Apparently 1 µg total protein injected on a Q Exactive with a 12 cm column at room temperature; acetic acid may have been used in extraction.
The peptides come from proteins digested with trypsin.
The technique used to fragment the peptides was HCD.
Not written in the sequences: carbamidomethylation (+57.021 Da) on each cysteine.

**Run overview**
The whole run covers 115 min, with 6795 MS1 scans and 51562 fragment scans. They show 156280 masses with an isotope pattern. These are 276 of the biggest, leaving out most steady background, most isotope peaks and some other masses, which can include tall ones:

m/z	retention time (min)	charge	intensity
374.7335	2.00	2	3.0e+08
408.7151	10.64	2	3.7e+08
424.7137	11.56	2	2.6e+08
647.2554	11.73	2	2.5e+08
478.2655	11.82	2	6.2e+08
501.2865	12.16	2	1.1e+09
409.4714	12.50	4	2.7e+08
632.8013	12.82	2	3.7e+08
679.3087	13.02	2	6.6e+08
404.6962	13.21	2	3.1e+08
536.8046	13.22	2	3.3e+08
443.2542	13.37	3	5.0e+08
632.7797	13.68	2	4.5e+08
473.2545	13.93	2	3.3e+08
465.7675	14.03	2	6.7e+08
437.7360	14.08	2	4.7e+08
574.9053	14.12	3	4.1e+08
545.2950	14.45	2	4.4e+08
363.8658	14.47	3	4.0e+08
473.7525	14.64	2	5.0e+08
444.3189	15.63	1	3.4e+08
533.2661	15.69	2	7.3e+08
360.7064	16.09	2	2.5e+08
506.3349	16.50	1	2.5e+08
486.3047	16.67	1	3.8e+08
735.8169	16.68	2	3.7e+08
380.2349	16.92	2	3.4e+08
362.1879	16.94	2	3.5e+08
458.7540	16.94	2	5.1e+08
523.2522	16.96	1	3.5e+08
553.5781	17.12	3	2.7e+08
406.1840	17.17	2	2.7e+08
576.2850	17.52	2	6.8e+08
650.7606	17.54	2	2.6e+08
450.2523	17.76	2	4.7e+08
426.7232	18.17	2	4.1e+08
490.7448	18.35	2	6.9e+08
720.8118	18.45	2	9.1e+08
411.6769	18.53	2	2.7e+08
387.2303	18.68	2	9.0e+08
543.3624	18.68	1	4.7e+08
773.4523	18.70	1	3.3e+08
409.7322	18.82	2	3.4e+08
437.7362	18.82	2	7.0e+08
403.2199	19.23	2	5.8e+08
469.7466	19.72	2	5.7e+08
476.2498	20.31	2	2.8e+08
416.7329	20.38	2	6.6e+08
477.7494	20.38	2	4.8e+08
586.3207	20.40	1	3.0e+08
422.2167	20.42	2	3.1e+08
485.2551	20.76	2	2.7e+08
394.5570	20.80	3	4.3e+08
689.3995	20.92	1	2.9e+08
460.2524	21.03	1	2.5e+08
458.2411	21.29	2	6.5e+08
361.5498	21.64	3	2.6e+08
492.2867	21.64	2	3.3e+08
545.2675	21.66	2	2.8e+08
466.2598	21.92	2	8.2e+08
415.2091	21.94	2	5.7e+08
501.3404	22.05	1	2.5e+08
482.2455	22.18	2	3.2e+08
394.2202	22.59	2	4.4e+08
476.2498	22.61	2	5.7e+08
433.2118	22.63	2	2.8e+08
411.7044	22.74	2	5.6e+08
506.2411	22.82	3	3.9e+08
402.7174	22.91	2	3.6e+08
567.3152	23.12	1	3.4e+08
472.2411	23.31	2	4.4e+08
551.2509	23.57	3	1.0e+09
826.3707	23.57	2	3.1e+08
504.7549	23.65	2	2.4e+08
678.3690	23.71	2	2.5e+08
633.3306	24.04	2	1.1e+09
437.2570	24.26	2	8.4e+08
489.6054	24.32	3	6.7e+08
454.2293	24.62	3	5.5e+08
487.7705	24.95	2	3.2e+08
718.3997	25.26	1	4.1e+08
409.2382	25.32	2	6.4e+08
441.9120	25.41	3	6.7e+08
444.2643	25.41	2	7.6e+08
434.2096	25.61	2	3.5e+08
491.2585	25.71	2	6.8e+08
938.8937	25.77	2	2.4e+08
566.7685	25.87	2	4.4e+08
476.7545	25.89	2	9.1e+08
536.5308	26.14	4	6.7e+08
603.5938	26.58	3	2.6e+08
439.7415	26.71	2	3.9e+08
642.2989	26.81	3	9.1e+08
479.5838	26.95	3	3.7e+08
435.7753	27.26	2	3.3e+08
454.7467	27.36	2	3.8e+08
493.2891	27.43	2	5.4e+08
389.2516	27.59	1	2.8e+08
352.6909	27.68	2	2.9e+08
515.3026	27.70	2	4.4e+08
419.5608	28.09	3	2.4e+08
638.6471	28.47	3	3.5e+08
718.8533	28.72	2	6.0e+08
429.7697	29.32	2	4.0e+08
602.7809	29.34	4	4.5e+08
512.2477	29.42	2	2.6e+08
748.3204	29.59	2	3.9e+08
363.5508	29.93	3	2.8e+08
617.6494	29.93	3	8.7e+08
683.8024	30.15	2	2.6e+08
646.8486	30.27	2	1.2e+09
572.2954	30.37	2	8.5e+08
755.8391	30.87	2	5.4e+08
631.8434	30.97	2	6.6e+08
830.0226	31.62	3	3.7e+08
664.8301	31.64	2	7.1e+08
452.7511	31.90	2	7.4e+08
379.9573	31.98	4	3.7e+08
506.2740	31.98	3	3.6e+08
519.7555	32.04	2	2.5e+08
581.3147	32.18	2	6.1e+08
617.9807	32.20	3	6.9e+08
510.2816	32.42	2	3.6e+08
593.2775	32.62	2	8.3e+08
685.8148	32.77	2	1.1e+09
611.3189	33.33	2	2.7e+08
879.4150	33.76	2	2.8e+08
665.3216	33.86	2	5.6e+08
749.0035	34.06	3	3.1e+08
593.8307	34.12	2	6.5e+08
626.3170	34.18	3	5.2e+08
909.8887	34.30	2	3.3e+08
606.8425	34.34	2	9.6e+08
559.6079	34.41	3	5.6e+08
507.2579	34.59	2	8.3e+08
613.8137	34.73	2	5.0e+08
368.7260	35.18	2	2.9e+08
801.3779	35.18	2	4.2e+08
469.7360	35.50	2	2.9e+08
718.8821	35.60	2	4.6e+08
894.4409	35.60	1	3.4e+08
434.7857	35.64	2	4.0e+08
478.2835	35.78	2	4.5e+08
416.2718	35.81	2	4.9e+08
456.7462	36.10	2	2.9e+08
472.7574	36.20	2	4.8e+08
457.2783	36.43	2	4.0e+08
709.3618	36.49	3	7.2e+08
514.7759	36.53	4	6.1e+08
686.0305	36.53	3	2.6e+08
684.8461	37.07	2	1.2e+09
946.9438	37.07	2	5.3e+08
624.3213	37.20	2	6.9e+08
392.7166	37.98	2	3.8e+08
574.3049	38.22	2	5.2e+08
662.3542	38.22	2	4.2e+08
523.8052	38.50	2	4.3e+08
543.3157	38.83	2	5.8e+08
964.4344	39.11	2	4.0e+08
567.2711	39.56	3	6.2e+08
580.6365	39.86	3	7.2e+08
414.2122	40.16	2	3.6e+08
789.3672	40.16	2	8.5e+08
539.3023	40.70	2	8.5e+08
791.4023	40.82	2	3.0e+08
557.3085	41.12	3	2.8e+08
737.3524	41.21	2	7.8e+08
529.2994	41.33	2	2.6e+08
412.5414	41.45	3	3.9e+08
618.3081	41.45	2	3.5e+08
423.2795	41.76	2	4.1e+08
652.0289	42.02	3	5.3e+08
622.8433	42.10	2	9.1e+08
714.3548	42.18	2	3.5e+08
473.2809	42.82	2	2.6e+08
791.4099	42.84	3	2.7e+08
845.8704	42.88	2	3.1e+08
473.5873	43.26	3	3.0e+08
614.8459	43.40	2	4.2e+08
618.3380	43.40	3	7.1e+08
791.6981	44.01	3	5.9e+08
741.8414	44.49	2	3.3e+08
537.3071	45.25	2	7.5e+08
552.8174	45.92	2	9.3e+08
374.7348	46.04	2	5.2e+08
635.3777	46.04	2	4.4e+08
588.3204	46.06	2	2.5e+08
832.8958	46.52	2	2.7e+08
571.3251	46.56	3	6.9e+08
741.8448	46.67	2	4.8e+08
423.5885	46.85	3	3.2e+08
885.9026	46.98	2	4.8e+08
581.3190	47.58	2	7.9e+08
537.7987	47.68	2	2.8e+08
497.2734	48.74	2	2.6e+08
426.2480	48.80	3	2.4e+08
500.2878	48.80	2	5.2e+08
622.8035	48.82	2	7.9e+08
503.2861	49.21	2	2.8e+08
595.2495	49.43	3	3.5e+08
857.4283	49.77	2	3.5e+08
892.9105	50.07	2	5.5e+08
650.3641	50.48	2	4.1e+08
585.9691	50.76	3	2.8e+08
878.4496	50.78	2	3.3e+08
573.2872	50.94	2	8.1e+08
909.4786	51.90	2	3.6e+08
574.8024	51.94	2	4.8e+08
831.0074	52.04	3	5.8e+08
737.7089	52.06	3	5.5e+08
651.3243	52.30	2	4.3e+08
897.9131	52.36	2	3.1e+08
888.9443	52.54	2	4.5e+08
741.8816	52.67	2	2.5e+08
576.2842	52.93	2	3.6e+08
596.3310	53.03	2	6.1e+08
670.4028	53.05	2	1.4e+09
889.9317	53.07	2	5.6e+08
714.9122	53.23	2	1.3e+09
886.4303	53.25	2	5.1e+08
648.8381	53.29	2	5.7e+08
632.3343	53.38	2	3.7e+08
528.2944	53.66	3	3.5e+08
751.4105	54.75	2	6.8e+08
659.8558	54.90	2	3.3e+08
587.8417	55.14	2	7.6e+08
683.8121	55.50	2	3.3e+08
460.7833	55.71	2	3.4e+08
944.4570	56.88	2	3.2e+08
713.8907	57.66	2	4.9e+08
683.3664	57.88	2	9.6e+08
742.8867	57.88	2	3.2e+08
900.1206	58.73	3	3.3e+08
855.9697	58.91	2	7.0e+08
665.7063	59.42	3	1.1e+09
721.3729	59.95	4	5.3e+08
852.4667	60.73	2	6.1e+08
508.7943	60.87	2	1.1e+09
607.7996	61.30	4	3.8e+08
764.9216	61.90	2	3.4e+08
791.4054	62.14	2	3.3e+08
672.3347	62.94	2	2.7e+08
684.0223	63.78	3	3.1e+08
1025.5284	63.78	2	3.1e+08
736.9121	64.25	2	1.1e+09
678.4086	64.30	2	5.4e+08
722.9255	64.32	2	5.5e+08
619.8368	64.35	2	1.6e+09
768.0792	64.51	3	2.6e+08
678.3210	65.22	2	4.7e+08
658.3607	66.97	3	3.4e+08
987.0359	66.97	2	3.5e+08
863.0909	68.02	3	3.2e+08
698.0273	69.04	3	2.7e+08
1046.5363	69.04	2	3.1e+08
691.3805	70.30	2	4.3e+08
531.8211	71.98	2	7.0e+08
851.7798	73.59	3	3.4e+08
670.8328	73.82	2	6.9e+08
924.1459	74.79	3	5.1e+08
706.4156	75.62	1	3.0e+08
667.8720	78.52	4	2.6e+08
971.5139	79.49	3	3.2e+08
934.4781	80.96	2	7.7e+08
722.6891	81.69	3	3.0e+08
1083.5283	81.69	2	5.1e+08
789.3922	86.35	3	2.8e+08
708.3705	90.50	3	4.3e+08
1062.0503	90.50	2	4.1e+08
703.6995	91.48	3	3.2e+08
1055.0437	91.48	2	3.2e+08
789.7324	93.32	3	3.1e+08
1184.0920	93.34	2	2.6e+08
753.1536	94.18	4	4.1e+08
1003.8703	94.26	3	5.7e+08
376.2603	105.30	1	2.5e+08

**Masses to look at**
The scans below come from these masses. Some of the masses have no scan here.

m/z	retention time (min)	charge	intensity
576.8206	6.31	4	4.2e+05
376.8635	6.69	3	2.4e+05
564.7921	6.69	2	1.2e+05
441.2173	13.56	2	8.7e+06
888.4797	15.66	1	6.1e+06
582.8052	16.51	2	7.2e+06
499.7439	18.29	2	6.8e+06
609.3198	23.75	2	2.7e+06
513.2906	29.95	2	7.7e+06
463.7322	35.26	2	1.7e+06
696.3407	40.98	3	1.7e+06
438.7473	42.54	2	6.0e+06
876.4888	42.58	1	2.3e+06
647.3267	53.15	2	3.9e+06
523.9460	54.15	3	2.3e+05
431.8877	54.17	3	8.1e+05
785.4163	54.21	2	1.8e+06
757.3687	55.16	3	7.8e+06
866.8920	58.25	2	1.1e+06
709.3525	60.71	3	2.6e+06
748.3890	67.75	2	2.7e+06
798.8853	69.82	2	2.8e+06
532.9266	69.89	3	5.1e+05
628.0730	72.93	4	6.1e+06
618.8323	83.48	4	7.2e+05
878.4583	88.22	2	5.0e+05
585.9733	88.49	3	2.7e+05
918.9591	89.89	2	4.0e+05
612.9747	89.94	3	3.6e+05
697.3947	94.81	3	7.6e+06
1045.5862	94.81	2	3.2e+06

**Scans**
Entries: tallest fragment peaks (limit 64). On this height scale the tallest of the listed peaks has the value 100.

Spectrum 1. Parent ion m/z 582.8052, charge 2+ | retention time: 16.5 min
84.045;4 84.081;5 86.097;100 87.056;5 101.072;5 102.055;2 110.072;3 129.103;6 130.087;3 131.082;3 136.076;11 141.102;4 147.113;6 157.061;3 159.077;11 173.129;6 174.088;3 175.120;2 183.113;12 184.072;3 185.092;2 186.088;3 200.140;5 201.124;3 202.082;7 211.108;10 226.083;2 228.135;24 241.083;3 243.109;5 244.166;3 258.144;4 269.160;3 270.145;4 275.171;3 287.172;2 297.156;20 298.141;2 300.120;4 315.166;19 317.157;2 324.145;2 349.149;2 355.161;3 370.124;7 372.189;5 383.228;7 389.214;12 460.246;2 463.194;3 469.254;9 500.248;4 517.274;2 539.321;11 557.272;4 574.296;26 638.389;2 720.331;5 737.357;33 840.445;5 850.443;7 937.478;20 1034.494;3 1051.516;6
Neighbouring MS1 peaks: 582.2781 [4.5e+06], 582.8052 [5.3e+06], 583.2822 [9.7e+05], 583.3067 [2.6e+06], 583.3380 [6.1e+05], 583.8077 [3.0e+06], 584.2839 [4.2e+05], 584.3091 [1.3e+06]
Marked peaks: y1 = 147.11; y2 = 275.17; y3 = 389.21; y4 = 517.27; y5 = 574.30; y6 = 737.36; y7 = 850.44; y8 = 937.48; y9 = 1051.52; b2 = 228.14; b3 = 315.17; y1-H2O = 129.10; y1-NH3 = 130.09; y2-NH3 = 258.14; y3-NH3 = 372.19; y4-NH3 = 500.25; y5-NH3 = 557.27; y6-NH3 = 720.33; y9-NH3 = 1034.49; b2-NH3 = 211.11; b3-H2O = 297.16; b3-NH3 = 298.14; a2 = 200.14; a3 = 287.17; internal SL-CO = 173.13; internal NS-CO = 174.09; internal SL-H2O = 183.11; internal NS-H2O = 184.07; internal GQ = 186.09; internal SL = 201.12; internal NS = 202.08; internal QN = 243.11; internal YGQ = 349.15; internal YGQN = 463.19; Q-NH3 immonium = 84.05; K-NH3 immonium = 84.08; L/I immonium = 86.10; N immonium = 87.06; Q immonium = 101.07; Y immonium = 136.08
Leading candidate: INSLYGQNQK [99%]

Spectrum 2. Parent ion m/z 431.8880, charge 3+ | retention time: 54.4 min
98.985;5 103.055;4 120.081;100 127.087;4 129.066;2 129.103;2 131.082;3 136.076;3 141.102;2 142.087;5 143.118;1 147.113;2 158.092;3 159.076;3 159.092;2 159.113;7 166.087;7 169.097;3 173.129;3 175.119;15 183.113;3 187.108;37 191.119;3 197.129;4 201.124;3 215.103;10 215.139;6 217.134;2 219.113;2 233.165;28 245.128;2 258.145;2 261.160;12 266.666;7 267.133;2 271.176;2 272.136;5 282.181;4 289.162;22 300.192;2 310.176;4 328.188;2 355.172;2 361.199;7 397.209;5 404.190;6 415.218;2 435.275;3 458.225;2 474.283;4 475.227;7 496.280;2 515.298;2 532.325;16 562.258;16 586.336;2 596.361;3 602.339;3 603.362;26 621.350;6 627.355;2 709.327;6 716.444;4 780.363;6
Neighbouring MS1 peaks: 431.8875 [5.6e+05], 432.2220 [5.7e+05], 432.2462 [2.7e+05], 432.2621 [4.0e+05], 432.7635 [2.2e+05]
Marked peaks: y1 = 175.12; y2 = 289.16; y3 = 404.19; y4 = 475.23; y5 = 562.26; y6 = 709.33; y7 = 780.36; b2 = 215.10; b3 = 328.19; b4 = 415.22; y1-NH3 = 158.09; y2-NH3 = 272.14; b3-H2O = 310.18; b4-H2O = 397.21; b5-H2O = 496.28; a2 = 187.11; a3 = 300.19; internal SA-CO = 131.08; internal SA = 159.08; internal LS-CO = 173.13; internal LS-H2O = 183.11; internal AF-CO = 191.12; internal LS = 201.12; internal AF = 219.11; internal SVA = 258.15; F immonium = 120.08
Leading candidate: DVLSVAFSADNR [99%]

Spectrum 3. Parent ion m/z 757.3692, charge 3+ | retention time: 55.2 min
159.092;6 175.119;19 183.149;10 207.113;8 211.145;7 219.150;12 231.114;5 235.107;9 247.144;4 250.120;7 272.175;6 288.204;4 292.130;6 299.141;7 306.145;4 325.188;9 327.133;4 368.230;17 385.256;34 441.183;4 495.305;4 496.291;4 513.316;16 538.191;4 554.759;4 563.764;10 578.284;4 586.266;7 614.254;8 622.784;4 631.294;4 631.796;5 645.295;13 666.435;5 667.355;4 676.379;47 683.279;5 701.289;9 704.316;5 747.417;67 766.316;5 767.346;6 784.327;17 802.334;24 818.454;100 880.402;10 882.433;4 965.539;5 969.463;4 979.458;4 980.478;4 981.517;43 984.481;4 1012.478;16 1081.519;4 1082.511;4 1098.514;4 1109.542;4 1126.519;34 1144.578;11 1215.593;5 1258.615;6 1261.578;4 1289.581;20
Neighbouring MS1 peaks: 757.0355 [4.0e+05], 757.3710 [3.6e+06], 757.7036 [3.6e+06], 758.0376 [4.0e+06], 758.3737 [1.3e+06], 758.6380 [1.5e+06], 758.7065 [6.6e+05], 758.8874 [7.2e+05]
Marked peaks: y1 = 175.12; y2 = 288.20; y3 = 385.26; y4 = 513.32; y5 = 676.38; y6 = 747.42; y7 = 818.45; y8 = 981.52; y9 = 1144.58; y10 = 1258.62; b2 = 247.14; b5 = 614.25; b6 = 701.29; b7 = 802.33; b9 = 1012.48; b10 = 1126.52; b10^2 = 563.76; b11 = 1289.58; b11^2 = 645.30; y3-NH3 = 368.23; y4-H2O = 495.31; y4-NH3 = 496.29; b6-H2O = 683.28; b7-H2O = 784.33; b10-H2O^2 = 554.76; a2 = 219.15; a5 = 586.27; a9 = 984.48; internal PL-CO = 183.15; internal YA-CO = 207.11; internal PL = 211.15; internal YA = 235.11; internal YQ = 292.13; internal YY-CO = 299.14; internal YAA = 306.15; internal PLN = 325.19; internal YY = 327.13
Leading candidate: FVDDHSTPLNYYAAYQPIR [99%]

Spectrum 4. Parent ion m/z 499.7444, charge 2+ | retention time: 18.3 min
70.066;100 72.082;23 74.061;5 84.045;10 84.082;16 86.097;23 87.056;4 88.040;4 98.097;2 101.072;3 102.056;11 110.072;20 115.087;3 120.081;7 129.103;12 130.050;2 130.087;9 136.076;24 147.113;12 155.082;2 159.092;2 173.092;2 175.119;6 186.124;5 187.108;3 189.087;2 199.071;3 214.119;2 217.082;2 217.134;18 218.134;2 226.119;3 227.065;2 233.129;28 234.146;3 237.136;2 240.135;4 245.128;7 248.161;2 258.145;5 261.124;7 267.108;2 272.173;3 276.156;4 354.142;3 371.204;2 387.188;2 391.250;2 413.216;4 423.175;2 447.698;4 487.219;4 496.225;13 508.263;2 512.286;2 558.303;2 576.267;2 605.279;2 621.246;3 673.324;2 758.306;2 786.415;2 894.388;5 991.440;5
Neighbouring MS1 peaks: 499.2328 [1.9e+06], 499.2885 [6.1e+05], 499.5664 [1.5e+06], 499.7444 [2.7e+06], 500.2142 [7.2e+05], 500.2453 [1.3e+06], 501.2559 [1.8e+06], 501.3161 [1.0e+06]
Marked peaks: y1 = 147.11; y2 = 276.16; y3 = 413.22; y4 = 512.29; y1-H2O = 129.10; y1-NH3 = 130.09; y2-H2O = 258.15; b2-H2O = 227.07; a1 = 102.06; a2 = 217.08; V immonium = 72.08; E-H2O immonium = 84.05; K-NH3 immonium = 84.08; L/I immonium = 86.10; D immonium = 88.04; H immonium = 110.07
Leading candidate: EDELVHEK [70%]

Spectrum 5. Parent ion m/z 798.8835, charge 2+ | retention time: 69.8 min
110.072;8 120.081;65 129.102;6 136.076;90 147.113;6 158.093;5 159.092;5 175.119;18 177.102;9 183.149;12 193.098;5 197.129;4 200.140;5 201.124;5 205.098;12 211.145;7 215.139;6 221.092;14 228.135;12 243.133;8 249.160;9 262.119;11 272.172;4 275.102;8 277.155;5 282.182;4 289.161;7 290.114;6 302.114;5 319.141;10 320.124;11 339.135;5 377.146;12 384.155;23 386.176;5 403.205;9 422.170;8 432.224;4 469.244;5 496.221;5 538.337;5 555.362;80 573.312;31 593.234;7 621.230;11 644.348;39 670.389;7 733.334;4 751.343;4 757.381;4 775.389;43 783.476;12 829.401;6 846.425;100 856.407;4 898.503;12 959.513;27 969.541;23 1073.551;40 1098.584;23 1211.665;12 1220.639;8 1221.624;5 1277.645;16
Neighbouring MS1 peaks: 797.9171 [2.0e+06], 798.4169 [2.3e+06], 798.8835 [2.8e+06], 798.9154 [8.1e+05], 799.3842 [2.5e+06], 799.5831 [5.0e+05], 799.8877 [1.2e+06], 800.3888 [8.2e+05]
Marked peaks: y1 = 175.12; y3 = 289.16; y4 = 403.21; y6 = 573.31; y7 = 644.35; y8 = 775.39; y9 = 846.43; y10 = 959.51; y11 = 1073.55; y13 = 1277.65; b3 = 320.12; b4 = 377.15; b7 = 751.34; y1-NH3 = 158.09; y4-NH3 = 386.18; y9-NH3 = 829.40; b3-H2O = 302.11; b6-NH3 = 621.23; b7-H2O = 733.33; internal GF-CO = 177.10; internal NI-CO = 200.14; internal GF = 205.10; internal NI = 228.14; internal FN = 262.12; internal GFN = 319.14; internal GFNI = 432.22; F immonium = 120.08
Leading candidate: DGFGFNIAMAGLNGGR [99%]
Probable co-eluting peptide: YGYLEADLDPLGLR [z=2] - b2 = 221.09; b3 = 384.16; y5 = 555.36; y6 = 670.39; y7 = 783.48; y8 = 898.50; y9 = 969.54; y10 = 1098.58; y11 = 1211.67

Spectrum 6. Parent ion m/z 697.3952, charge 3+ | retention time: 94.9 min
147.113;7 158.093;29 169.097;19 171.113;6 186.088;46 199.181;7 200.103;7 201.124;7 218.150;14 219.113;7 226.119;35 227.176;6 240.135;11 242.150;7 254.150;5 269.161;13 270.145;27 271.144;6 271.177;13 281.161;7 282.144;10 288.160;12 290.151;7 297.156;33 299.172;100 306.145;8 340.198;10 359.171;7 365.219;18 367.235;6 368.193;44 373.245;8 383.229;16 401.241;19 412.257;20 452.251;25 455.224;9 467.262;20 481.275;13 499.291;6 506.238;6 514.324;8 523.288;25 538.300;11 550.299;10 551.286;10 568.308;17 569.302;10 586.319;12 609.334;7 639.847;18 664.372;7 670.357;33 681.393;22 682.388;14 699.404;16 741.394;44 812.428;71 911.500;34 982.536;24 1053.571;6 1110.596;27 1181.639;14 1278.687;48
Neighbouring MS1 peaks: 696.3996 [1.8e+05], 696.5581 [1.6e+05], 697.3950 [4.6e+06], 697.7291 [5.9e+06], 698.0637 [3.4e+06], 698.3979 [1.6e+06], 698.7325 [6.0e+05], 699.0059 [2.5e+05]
Marked peaks: y1 = 147.11; y2 = 218.15; y3 = 365.22; y4 = 452.25; y5 = 523.29; y6 = 670.36; y7 = 741.39; y8 = 812.43; y9 = 911.50; y10 = 982.54; y11 = 1053.57; y12 = 1110.60; y13 = 1181.64; y14 = 1278.69; y14^2 = 639.85; b2 = 186.09; b3 = 299.17; b4 = 412.26; b5 = 499.29; b6 = 586.32; b7 = 699.40; y2-NH3 = 201.12; b3-H2O = 281.16; b3-NH3 = 282.14; b5-H2O = 481.28; b6-H2O = 568.31; b7-H2O = 681.39; a2 = 158.09; a3 = 271.18; internal PA = 169.10; internal AV = 171.11; internal II-CO = 199.18; internal AGA = 200.10; internal AF = 219.11; internal PAG = 226.12; internal II = 227.18; internal AAV = 242.15; internal AAF = 290.15; internal PAGA = 297.16; internal FAS = 306.15; internal PAGAA = 368.19; internal IISS = 401.24; internal PAGAAV = 467.26
Leading candidate: NAIISSLIPAGAAVAAFASFAK [99%]

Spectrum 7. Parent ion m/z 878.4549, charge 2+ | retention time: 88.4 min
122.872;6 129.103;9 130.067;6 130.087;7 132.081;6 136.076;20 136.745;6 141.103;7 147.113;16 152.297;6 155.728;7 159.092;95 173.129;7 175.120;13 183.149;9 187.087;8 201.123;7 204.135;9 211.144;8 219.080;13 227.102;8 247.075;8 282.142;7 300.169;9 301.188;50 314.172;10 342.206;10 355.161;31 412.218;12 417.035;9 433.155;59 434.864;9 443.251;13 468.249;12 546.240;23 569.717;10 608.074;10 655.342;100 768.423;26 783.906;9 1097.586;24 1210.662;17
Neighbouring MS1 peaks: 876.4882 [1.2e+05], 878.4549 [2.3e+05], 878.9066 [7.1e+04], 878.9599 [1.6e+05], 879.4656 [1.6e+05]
Marked peaks: y1 = 147.11; y2 = 204.14; y3 = 301.19; y6 = 655.34; y7 = 768.42; y10 = 1097.59; y11 = 1210.66; b2 = 247.08; b3 = 433.16; b4 = 546.24; y1-H2O = 129.10; y1-NH3 = 130.09; y4-NH3 = 412.22; a2 = 219.08; internal LP-CO = 183.15; internal LP = 211.14; internal PE = 227.10; internal WL = 300.17; internal LLD = 342.21; internal PEQ = 355.16; internal LLDT = 443.25; internal LPEQ = 468.25; W immonium = 159.09
Leading candidate: DMWLLDTILPEQPGK [99%]

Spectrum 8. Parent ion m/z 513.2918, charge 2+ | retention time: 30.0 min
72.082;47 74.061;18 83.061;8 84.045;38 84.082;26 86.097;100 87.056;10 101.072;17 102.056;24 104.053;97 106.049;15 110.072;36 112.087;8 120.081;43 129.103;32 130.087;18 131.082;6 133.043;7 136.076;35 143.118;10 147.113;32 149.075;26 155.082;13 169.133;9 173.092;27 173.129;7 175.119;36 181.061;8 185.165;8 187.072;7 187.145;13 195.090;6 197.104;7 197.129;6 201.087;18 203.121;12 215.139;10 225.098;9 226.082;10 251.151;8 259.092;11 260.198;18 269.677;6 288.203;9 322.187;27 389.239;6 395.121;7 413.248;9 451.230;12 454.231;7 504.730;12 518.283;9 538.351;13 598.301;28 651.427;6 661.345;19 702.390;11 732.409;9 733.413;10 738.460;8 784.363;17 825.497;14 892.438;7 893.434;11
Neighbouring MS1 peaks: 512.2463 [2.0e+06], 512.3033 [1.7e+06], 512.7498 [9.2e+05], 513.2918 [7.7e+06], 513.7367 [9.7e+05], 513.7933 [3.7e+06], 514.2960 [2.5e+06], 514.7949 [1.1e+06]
Marked peaks: y1 = 175.12; y2 = 288.20; y4 = 538.35; y4^2 = 269.68; y5 = 651.43; y6 = 738.46; y7 = 825.50; y7^2 = 413.25; b2 = 201.09; a2 = 173.09; E-H2O immonium = 84.05; L/I immonium = 86.10; E immonium = 102.06; H immonium = 110.07; R-NH3 immonium = 112.09
Leading candidate: AESSLHLIR [85%]

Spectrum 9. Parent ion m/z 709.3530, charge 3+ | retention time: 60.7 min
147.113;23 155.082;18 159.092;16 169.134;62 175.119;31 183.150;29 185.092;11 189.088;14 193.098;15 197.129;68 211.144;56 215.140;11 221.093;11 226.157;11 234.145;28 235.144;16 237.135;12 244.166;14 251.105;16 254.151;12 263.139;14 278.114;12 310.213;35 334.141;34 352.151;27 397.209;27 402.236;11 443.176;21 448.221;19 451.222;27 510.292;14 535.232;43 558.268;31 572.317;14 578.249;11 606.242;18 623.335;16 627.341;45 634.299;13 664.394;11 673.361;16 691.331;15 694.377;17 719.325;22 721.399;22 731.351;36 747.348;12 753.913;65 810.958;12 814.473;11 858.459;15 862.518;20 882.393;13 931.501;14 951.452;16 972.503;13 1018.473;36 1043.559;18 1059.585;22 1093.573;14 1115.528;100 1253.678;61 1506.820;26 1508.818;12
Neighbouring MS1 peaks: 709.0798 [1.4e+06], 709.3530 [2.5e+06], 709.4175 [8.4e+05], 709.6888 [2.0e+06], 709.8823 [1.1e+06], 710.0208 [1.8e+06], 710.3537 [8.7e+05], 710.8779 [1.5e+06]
Marked peaks: y1 = 147.11; y2 = 234.15; y3 = 397.21; y4 = 510.29; y5 = 673.36; y8 = 1018.47; y9 = 1115.53; y9^2 = 558.27; b2 = 189.09; b3 = 352.15; b4 = 451.22; b3-H2O = 334.14; internal PSEE = 443.18; internal IGYN = 448.22; internal PSEEY = 606.24; internal PSEEYL = 719.33
Leading candidate: TSYVIGYNLPSEEYLYSK [99%]
Probable co-eluting peptide: IPVPVLPGVPLANHGNYIVR [z=3] - y1 = 175.12; b2 = 211.14; b3 = 310.21; y6 = 721.40; y7 = 858.46; y8 = 972.50; y11 = 1253.68; y14 = 1506.82

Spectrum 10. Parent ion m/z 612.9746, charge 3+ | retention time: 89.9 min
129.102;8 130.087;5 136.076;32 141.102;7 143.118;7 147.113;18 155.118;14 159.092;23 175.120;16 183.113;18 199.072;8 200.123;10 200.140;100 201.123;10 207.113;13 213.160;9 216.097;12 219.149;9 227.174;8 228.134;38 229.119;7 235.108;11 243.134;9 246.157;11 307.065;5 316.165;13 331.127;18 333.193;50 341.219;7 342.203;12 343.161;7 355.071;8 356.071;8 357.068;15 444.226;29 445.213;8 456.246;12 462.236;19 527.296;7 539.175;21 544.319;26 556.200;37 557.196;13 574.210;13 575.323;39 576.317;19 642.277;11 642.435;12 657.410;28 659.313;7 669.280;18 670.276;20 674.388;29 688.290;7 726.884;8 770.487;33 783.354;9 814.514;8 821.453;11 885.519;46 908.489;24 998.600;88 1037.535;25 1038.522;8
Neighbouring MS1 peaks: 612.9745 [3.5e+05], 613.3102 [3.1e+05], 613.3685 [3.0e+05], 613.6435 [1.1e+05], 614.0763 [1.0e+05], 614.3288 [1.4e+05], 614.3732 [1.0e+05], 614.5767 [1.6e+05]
Marked peaks: y1 = 147.11; y2 = 333.19; y3 = 462.24; y4 = 575.32; y5 = 674.39; y6 = 821.45; y7 = 908.49; y8 = 1037.54; b5 = 574.21; y1-H2O = 129.10; y1-NH3 = 130.09; y2-NH3 = 316.17; y3-H2O = 444.23; y3-NH3 = 445.21; b5-H2O = 556.20; b6-H2O = 669.28; b6-NH3 = 670.28; b7-NH3 = 783.35; a2 = 216.10; internal TND = 331.13; internal DLI = 342.20; internal NDL = 343.16; W immonium = 159.09
Leading candidate: ENTNDLIESFVLEWK [99%]
Probable co-eluting peptide: NILDLLANIAR [z=2] - y1 = 175.12; b2 = 228.13; y2 = 246.16; b3 = 341.22; b4 = 456.25; y5 = 544.32; y7 = 770.49; y8 = 885.52; y9 = 998.60

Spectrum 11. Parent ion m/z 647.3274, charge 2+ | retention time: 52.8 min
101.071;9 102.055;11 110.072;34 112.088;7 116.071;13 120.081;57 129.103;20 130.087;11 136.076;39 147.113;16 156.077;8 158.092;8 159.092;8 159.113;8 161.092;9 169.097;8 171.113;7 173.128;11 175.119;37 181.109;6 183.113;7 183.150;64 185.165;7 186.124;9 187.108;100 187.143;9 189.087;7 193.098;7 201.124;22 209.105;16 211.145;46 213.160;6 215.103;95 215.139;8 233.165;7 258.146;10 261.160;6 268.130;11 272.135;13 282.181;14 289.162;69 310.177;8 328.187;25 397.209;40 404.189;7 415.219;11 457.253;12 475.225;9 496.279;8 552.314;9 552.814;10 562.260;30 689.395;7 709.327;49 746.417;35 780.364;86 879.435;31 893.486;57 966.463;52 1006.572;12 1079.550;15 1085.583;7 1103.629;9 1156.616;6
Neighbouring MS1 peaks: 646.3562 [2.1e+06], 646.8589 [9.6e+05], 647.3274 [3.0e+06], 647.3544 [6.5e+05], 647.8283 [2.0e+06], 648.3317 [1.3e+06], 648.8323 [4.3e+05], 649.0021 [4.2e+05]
The same neutral mass as scan 2, in a different charge state, but 2 min earlier. Recurring here: scan 2's b4, y1, y2, y3, y4, y5, y6 and y7.
Marked peaks: y1 = 175.12; y2 = 289.16; y3 = 404.19; y4 = 475.23; y5 = 562.26; y6 = 709.33; y7 = 780.36; y8 = 879.44; y9 = 966.46; y10 = 1079.55; b2 = 215.10; b3 = 328.19; b4 = 415.22; y1-NH3 = 158.09; y2-NH3 = 272.14; b3-H2O = 310.18; b4-H2O = 397.21; b5-H2O = 496.28; a2 = 187.11; internal VA = 171.11; internal LS-CO = 173.13; internal LS-H2O = 183.11; internal VL-CO = 185.17; internal LS = 201.12; internal VL = 213.16; internal SVA = 258.15; R-NH3 immonium = 112.09; F immonium = 120.08
Leading candidate: DVLSVAFSADNR [99%]
Probable co-eluting peptide: STPLFGSSLLNR [z=2] - b2 = 189.09; y6 = 689.40; y7 = 746.42; y8 = 893.49; y9 = 1006.57; y10 = 1103.63

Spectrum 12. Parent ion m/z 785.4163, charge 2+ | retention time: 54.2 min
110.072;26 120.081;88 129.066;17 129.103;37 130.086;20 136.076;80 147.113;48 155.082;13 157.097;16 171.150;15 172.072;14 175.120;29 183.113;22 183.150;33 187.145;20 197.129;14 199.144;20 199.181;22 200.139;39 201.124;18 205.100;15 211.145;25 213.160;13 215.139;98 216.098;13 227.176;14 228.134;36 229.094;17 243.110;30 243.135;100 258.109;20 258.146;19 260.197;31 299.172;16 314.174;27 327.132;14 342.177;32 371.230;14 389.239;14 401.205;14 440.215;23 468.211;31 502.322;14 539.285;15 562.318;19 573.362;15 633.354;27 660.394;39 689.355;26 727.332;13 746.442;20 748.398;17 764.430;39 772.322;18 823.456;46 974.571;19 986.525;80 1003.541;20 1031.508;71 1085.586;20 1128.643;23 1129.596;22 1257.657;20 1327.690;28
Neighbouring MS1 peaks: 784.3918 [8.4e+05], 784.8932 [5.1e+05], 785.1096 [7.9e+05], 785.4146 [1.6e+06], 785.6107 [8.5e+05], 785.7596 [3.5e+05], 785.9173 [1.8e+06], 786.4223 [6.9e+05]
Marked peaks: y1 = 147.11; y2 = 260.20; y3 = 389.24; y4 = 502.32; y5 = 573.36; y6 = 660.39; y7 = 823.46; y8 = 986.53; y9 = 1085.59; y12 = 1327.69; b2 = 243.14; b3 = 314.17; y1-H2O = 129.10; y1-NH3 = 130.09; y3-H2O = 371.23; b5-NH3 = 468.21; a2 = 215.14; internal AGN = 243.11; internal EAG = 258.11; internal AGNV = 342.18; internal SALE = 401.21; Y immonium = 136.08
Leading candidate: LEAGNVYYSALEIK [99%]
Probable co-eluting peptide: LIVTHEAPISSGFGAEIASTVQK [z=3] - b2 = 227.18; y5 = 562.32; y6 = 633.35; y7 = 746.44; b7 = 764.43; b9 = 974.57; y10 = 1003.54

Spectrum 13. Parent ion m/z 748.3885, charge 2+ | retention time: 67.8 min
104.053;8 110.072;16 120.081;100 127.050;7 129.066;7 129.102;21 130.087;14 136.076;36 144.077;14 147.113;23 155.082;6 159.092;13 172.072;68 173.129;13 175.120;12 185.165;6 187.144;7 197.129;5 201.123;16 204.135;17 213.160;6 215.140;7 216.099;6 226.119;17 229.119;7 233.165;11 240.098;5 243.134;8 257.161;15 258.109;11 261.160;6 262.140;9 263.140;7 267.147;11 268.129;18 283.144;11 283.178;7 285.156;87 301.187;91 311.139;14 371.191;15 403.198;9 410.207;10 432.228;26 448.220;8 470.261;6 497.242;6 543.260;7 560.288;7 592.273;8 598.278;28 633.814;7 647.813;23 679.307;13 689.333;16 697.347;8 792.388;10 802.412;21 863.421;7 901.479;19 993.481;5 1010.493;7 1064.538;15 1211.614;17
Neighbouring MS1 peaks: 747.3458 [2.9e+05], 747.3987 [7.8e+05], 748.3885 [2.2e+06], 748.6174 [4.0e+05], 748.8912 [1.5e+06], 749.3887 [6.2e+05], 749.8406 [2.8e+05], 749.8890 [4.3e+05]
Marked peaks: y1 = 147.11; y2 = 204.14; y3 = 301.19; y5 = 560.29; y6 = 689.33; y7 = 802.41; y8 = 901.48; y10 = 1211.61; b2 = 172.07; b3 = 285.16; b4 = 432.23; b9 = 1064.54; y1-H2O = 129.10; y1-NH3 = 130.09; y3-H2O = 283.18; y5-NH3 = 543.26; b3-H2O = 267.15; b3-NH3 = 268.13; a2 = 144.08; a3 = 257.16; internal PG = 155.08; internal VL-CO = 185.17; internal VL = 213.16; internal LE-CO = 215.14; internal LF-CO = 233.17; internal EQ-H2O = 240.10; internal LE = 243.13; internal EQ = 258.11; internal LF = 261.16; internal YV = 263.14; internal FY-CO = 283.14; internal FY = 311.14; internal LEQ = 371.19; internal FYV = 410.21; internal VLEQ = 470.26; M immonium = 104.05; F immonium = 120.08; Y immonium = 136.08
Leading candidate: NGLFYVLEQMPGK [99%]

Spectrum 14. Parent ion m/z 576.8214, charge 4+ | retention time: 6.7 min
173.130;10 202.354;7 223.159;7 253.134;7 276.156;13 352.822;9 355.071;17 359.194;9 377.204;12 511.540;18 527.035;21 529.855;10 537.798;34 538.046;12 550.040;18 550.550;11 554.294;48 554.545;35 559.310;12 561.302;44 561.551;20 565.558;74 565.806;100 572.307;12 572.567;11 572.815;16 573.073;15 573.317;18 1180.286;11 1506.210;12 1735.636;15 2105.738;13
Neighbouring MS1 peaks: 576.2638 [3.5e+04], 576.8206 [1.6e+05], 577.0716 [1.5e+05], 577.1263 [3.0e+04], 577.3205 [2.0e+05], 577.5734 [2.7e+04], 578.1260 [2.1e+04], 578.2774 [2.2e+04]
Marked peaks: nothing assigned
Leading candidate: unidentified

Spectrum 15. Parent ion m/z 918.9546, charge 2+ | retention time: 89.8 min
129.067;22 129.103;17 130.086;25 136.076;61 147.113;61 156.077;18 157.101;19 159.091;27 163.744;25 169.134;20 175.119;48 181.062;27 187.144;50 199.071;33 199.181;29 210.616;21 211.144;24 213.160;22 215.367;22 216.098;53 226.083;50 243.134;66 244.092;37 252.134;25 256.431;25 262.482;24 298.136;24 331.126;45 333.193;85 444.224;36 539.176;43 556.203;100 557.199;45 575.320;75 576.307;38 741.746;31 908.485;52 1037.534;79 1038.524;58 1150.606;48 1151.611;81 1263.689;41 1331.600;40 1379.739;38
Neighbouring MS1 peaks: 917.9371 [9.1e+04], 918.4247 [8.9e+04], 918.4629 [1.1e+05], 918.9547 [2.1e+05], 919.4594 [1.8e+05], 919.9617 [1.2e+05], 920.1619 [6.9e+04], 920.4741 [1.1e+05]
The same neutral mass as scan 10, in a different charge state and at about the same time. Shared peaks include that scan's y1, y2, y4, y7 and y8.
Marked peaks: y1 = 147.11; y2 = 333.19; y4 = 575.32; y7 = 908.49; y8 = 1037.53; y9 = 1150.61; y10 = 1263.69; b2 = 244.09; y1-H2O = 129.10; y1-NH3 = 130.09; y3-H2O = 444.22; b2-H2O = 226.08; b5-H2O = 556.20; a2 = 216.10; internal VL = 213.16; internal IE = 243.13; internal TND = 331.13; W immonium = 159.09
Leading candidate: ENTNDLIESFVLEWK [99%]

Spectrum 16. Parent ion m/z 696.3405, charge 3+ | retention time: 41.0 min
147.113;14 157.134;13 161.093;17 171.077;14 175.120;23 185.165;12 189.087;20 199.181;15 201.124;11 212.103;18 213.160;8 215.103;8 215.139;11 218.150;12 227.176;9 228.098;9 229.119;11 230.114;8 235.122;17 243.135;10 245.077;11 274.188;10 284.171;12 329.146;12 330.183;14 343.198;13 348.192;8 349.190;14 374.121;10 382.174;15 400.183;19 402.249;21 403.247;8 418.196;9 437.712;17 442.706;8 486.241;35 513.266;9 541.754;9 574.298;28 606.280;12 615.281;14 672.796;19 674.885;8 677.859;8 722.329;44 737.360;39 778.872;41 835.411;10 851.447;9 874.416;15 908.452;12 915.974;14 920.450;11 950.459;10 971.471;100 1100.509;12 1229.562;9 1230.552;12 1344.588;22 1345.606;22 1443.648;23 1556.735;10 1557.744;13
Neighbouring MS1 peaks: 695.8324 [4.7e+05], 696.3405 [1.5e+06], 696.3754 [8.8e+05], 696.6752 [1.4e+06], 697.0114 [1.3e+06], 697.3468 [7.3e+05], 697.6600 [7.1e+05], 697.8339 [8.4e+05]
Marked peaks: y1 = 175.12; y3 = 402.25; y5 = 574.30; y6 = 737.36; y7 = 874.42; y7^2 = 437.71; y8 = 971.47; y8^2 = 486.24; y9 = 1100.51; y10 = 1229.56; y10^2 = 615.28; y11 = 1344.59; y11^2 = 672.80; y12 = 1443.65; y12^2 = 722.33; y13 = 1556.74; y13^2 = 778.87; y14^2 = 835.41; b2 = 189.09; b5 = 418.20; y9-H2O^2 = 541.75; y10-H2O^2 = 606.28; b2-H2O = 171.08; b3-H2O = 228.10; b4-H2O = 329.15; b5-H2O = 400.18; b6-H2O = 513.27; a2 = 161.09; internal IV-CO = 185.17; internal II-CO = 199.18; internal DI-CO = 201.12; internal GTA-H2O = 212.10; internal IV = 213.16; internal VD = 215.10; internal II = 227.18; internal DI = 229.12; internal GTA = 230.11; internal PH = 235.12; internal DE = 245.08; internal GTAI = 343.20; internal DEE = 374.12; y13+i = 1557.74
Leading candidate: STGTAIIVDEEPHYGDINR [99%]

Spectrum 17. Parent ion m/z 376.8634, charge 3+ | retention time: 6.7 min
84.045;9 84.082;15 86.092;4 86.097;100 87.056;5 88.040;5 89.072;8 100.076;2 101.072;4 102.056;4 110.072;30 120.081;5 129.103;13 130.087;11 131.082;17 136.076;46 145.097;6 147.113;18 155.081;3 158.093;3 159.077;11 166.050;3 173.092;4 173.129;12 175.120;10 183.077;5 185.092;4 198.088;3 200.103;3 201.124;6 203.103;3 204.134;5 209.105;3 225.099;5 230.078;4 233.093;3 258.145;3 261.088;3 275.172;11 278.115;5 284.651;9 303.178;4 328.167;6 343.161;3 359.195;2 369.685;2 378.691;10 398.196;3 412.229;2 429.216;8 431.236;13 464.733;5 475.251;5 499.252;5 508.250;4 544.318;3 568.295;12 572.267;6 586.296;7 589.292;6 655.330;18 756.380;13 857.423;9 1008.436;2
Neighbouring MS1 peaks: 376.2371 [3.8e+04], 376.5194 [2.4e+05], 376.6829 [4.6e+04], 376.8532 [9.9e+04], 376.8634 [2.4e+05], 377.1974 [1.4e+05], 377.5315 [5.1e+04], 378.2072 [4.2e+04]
Marked peaks: y1 = 175.12; y2 = 303.18; y3 = 431.24; y4 = 568.30; y4^2 = 284.65; y5 = 655.33; y5^2 = 328.17; y6 = 756.38; y6^2 = 378.69; y7 = 857.42; y7^2 = 429.22; y8^2 = 464.73; y9^2 = 508.25; b2 = 201.12; y1-NH3 = 158.09; y6-H2O^2 = 369.69; y9-H2O^2 = 499.25; a2 = 173.13; internal SA-CO = 131.08; internal AT-CO = 145.10; internal AT-H2O = 155.08; internal SA = 159.08; internal AT = 173.09; internal TT-H2O = 185.09; internal TT = 203.10; internal SH = 225.10; Q-NH3 immonium = 84.05; L/I immonium = 86.10; Q immonium = 101.07; H immonium = 110.07
Leading candidate: LSATTSHQQR [99%]

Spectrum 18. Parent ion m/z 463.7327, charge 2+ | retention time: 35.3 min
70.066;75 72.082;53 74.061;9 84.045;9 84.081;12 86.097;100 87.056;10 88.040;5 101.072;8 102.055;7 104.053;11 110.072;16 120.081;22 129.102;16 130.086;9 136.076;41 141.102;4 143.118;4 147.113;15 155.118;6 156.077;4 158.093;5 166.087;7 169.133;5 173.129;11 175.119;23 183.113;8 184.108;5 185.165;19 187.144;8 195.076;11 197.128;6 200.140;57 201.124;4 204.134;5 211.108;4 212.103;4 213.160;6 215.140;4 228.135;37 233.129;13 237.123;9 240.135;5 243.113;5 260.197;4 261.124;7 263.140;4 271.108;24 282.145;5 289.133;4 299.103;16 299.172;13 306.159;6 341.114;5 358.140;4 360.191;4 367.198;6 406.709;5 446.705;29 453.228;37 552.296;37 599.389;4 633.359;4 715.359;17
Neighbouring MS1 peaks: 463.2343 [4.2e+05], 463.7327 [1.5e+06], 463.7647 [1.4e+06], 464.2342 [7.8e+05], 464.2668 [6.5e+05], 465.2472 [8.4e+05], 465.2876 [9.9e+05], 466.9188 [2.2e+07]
Marked peaks: y1 = 175.12; y2 = 306.16; y3 = 453.23; y4 = 552.30; y5 = 715.36; y6^2 = 406.71; b2 = 212.10; y1-NH3 = 158.09; y2-NH3 = 289.13; b2-NH3 = 195.08; b3-NH3 = 358.14; a1 = 87.06; a2 = 184.11; internal PYV = 360.19; P immonium = 70.07; V immonium = 72.08; M immonium = 104.05; F immonium = 120.08; Y immonium = 136.08
Leading candidate: NPYVFMR [99%]

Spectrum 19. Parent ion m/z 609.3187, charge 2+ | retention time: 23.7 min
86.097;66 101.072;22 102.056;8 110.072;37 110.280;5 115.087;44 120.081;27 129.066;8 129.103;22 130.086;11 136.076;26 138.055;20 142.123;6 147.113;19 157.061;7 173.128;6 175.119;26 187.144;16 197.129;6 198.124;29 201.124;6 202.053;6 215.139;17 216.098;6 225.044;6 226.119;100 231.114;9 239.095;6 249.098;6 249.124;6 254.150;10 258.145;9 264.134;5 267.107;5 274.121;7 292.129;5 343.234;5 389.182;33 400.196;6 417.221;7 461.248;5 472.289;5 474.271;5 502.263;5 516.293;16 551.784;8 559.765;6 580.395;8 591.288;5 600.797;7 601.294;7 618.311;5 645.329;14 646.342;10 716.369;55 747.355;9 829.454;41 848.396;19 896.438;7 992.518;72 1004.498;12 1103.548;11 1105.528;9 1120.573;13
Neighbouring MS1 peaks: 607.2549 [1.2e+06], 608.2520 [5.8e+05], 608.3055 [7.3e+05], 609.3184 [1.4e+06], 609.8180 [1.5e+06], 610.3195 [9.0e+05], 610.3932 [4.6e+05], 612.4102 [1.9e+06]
Marked peaks: y1 = 175.12; y3 = 417.22; y4 = 516.29; y5 = 645.33; y6 = 716.37; y7 = 829.45; y8 = 992.52; y9 = 1120.57; b2 = 226.12; b3 = 389.18; b4 = 502.26; y3-NH3 = 400.20; y9-NH3 = 1103.55; y9-H2O^2 = 551.78; a2 = 198.12; a4 = 474.27; internal QY-CO = 264.13; internal QY = 292.13; L/I immonium = 86.10; Q immonium = 101.07; E immonium = 102.06; Y immonium = 136.08
Leading candidate: PQYIAEVNQR [99%]

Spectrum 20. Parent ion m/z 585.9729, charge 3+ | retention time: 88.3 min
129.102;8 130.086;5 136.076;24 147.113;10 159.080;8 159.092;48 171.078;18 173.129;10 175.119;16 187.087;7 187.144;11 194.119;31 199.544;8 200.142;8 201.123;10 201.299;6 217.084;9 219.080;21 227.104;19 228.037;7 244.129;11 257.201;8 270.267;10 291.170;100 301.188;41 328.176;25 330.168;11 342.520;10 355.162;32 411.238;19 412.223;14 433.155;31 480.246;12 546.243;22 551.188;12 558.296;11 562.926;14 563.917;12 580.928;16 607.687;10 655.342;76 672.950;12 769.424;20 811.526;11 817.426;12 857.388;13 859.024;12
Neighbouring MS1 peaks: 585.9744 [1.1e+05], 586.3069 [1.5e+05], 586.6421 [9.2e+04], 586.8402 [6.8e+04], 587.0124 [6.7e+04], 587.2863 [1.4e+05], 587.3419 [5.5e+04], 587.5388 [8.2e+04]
The same neutral mass as scan 7, in a different charge state and at about the same time. Recurring here: that scan's b3, b4, y1, y3 and y6.
Marked peaks: y1 = 147.11; y3 = 301.19; y6 = 655.34; y6^2 = 328.18; b3 = 433.16; b4 = 546.24; y1-H2O = 129.10; y1-NH3 = 130.09; y4-H2O = 411.24; y4-NH3 = 412.22; b7-H2O = 857.39; a2 = 219.08; internal LDT = 330.17; internal PEQ = 355.16; W immonium = 159.09
Leading candidate: DMWLLDTILPEQPGK [90%]

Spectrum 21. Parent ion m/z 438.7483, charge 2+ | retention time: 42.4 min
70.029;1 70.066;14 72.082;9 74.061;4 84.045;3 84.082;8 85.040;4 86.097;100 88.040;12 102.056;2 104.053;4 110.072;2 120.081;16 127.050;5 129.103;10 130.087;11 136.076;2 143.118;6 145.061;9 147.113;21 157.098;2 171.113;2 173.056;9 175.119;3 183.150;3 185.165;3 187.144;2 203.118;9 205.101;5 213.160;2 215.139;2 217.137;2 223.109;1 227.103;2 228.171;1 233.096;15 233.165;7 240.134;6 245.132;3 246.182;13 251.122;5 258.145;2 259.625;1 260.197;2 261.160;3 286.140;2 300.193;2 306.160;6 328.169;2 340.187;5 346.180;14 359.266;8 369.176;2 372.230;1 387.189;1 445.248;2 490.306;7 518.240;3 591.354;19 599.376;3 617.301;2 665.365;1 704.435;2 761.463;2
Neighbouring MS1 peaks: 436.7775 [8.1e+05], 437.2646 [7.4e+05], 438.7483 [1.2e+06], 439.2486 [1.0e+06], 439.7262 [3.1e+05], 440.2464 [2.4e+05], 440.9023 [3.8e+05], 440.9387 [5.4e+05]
Marked peaks: y1 = 147.11; y2 = 246.18; y3 = 359.27; y4 = 490.31; y5 = 591.35; y6 = 704.44; y7 = 761.46; b2 = 173.06; b3 = 286.14; b4 = 387.19; y1-H2O = 129.10; y1-NH3 = 130.09; y2-H2O = 228.17; y7-H2O^2 = 372.23; b4-H2O = 369.18; a1 = 88.04; a2 = 145.06; a3 = 258.15; internal GL-CO = 143.12; internal GL = 171.11; internal LV-CO = 185.17; internal LT-CO = 187.14; internal TM-CO = 205.10; internal LV = 213.16; internal LT = 215.14; internal ML-CO = 217.14; internal TM = 233.10; internal ML = 245.13; internal LTM-H2O = 328.17; internal LTM = 346.18; internal TMLV = 445.25; V immonium = 72.08; T immonium = 74.06; K-NH3 immonium = 84.08; L/I immonium = 86.10; M immonium = 104.05
Leading candidate: DGLTMLVK [99%]

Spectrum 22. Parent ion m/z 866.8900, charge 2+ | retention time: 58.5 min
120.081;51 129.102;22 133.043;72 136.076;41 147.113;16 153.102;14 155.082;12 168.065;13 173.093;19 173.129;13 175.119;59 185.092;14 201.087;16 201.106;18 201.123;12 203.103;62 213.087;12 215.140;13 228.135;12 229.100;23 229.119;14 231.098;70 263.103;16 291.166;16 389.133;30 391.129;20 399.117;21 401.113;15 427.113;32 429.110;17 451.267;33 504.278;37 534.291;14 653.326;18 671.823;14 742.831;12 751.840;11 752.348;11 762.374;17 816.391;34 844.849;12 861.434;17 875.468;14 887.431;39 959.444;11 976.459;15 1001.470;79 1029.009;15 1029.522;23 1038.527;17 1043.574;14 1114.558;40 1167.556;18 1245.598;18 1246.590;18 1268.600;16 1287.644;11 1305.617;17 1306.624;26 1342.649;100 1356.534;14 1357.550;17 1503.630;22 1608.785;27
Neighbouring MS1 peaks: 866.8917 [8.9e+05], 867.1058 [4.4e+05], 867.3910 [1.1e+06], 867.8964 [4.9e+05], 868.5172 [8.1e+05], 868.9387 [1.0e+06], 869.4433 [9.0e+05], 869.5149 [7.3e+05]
Marked peaks: y1 = 175.12; y3 = 451.27; y5 = 653.33; y6 = 816.39; y7 = 887.43; y8 = 1001.47; y9 = 1114.56; y10 = 1245.60; y11 = 1342.65; y11^2 = 671.82; y12^2 = 751.84; b2 = 231.10; b3 = 391.13; y12-H2O^2 = 742.83; b2-H2O = 213.09; a2 = 203.10; internal PM-CO = 201.11; internal LN = 228.14; internal PM = 229.10; internal CPM = 389.13; C(cam) immonium = 133.04; Y immonium = 136.08; y12^2+i = 752.35
Leading candidate: TECPMLNAYSDYIR [99%]

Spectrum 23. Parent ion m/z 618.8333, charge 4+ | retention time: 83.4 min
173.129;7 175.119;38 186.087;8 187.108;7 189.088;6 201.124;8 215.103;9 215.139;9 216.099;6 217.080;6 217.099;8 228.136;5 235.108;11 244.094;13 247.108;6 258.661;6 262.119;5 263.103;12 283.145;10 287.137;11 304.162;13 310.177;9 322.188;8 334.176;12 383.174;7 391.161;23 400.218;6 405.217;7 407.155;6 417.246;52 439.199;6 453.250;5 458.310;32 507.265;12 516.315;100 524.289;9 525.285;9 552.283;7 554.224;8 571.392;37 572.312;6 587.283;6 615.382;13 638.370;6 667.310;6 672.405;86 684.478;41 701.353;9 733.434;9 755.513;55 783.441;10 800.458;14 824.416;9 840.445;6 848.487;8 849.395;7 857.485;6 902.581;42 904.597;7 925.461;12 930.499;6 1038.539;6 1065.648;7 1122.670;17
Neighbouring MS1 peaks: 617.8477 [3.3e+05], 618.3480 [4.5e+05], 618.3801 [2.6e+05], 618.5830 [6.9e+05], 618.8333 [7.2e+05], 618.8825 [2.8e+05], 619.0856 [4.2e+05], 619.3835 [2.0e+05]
Marked peaks: y1 = 175.12; y2 = 304.16; y3 = 417.25; y4 = 516.32; y4^2 = 258.66; y5 = 615.38; y6 = 672.41; y7 = 800.46; y8 = 857.49; b2 = 263.10; b3 = 391.16; b4 = 554.22; b5 = 667.31; b10^2 = 587.28; y2-NH3 = 287.14; y3-NH3 = 400.22; y7-NH3 = 783.44; a2 = 235.11; internal NA = 186.09; internal NT = 216.10; internal LN = 228.14; internal DQ = 244.09; internal LAH = 322.19; internal QYL = 405.22; internal DQY = 407.16
Leading candidate: FDQYLNALAHILNTGQGVVLER as its M+1 isotope [95%]

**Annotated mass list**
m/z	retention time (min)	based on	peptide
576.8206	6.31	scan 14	unknown
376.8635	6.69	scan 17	LSATTSHQQR
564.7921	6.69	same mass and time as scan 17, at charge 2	LSATTSHQQR
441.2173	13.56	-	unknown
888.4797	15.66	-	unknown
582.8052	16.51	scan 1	INSLYGQNQK
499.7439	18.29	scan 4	EDELVHEK (uncertain)
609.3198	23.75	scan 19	PQYIAEVNQR
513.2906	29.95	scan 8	AESSLHLIR
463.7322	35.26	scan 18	NPYVFMR
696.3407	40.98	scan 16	STGTAIIVDEEPHYGDINR
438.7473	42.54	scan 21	DGLTMLVK
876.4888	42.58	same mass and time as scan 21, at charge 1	DGLTMLVK
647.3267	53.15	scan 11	DVLSVAFSADNR
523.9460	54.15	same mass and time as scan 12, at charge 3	LEAGNVYYSALEIK
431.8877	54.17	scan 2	DVLSVAFSADNR
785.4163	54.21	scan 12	LEAGNVYYSALEIK
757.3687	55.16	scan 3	FVDDHSTPLNYYAAYQPIR
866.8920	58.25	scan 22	TECPMLNAYSDYIR
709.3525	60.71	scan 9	TSYVIGYNLPSEEYLYSK
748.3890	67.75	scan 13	NGLFYVLEQMPGK
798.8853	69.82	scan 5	DGFGFNIAMAGLNGGR
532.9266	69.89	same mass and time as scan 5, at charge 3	DGFGFNIAMAGLNGGR
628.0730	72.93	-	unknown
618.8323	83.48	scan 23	FDQYLNALAHILNTGQGVVLER as its M+1 isotope
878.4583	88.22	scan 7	DMWLLDTILPEQPGK
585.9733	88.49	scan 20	DMWLLDTILPEQPGK
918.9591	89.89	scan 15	ENTNDLIESFVLEWK
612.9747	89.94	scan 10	ENTNDLIESFVLEWK
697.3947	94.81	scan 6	NAIISSLIPAGAAVAAFASFAK
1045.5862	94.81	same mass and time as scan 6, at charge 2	NAIISSLIPAGAAVAAFASFAK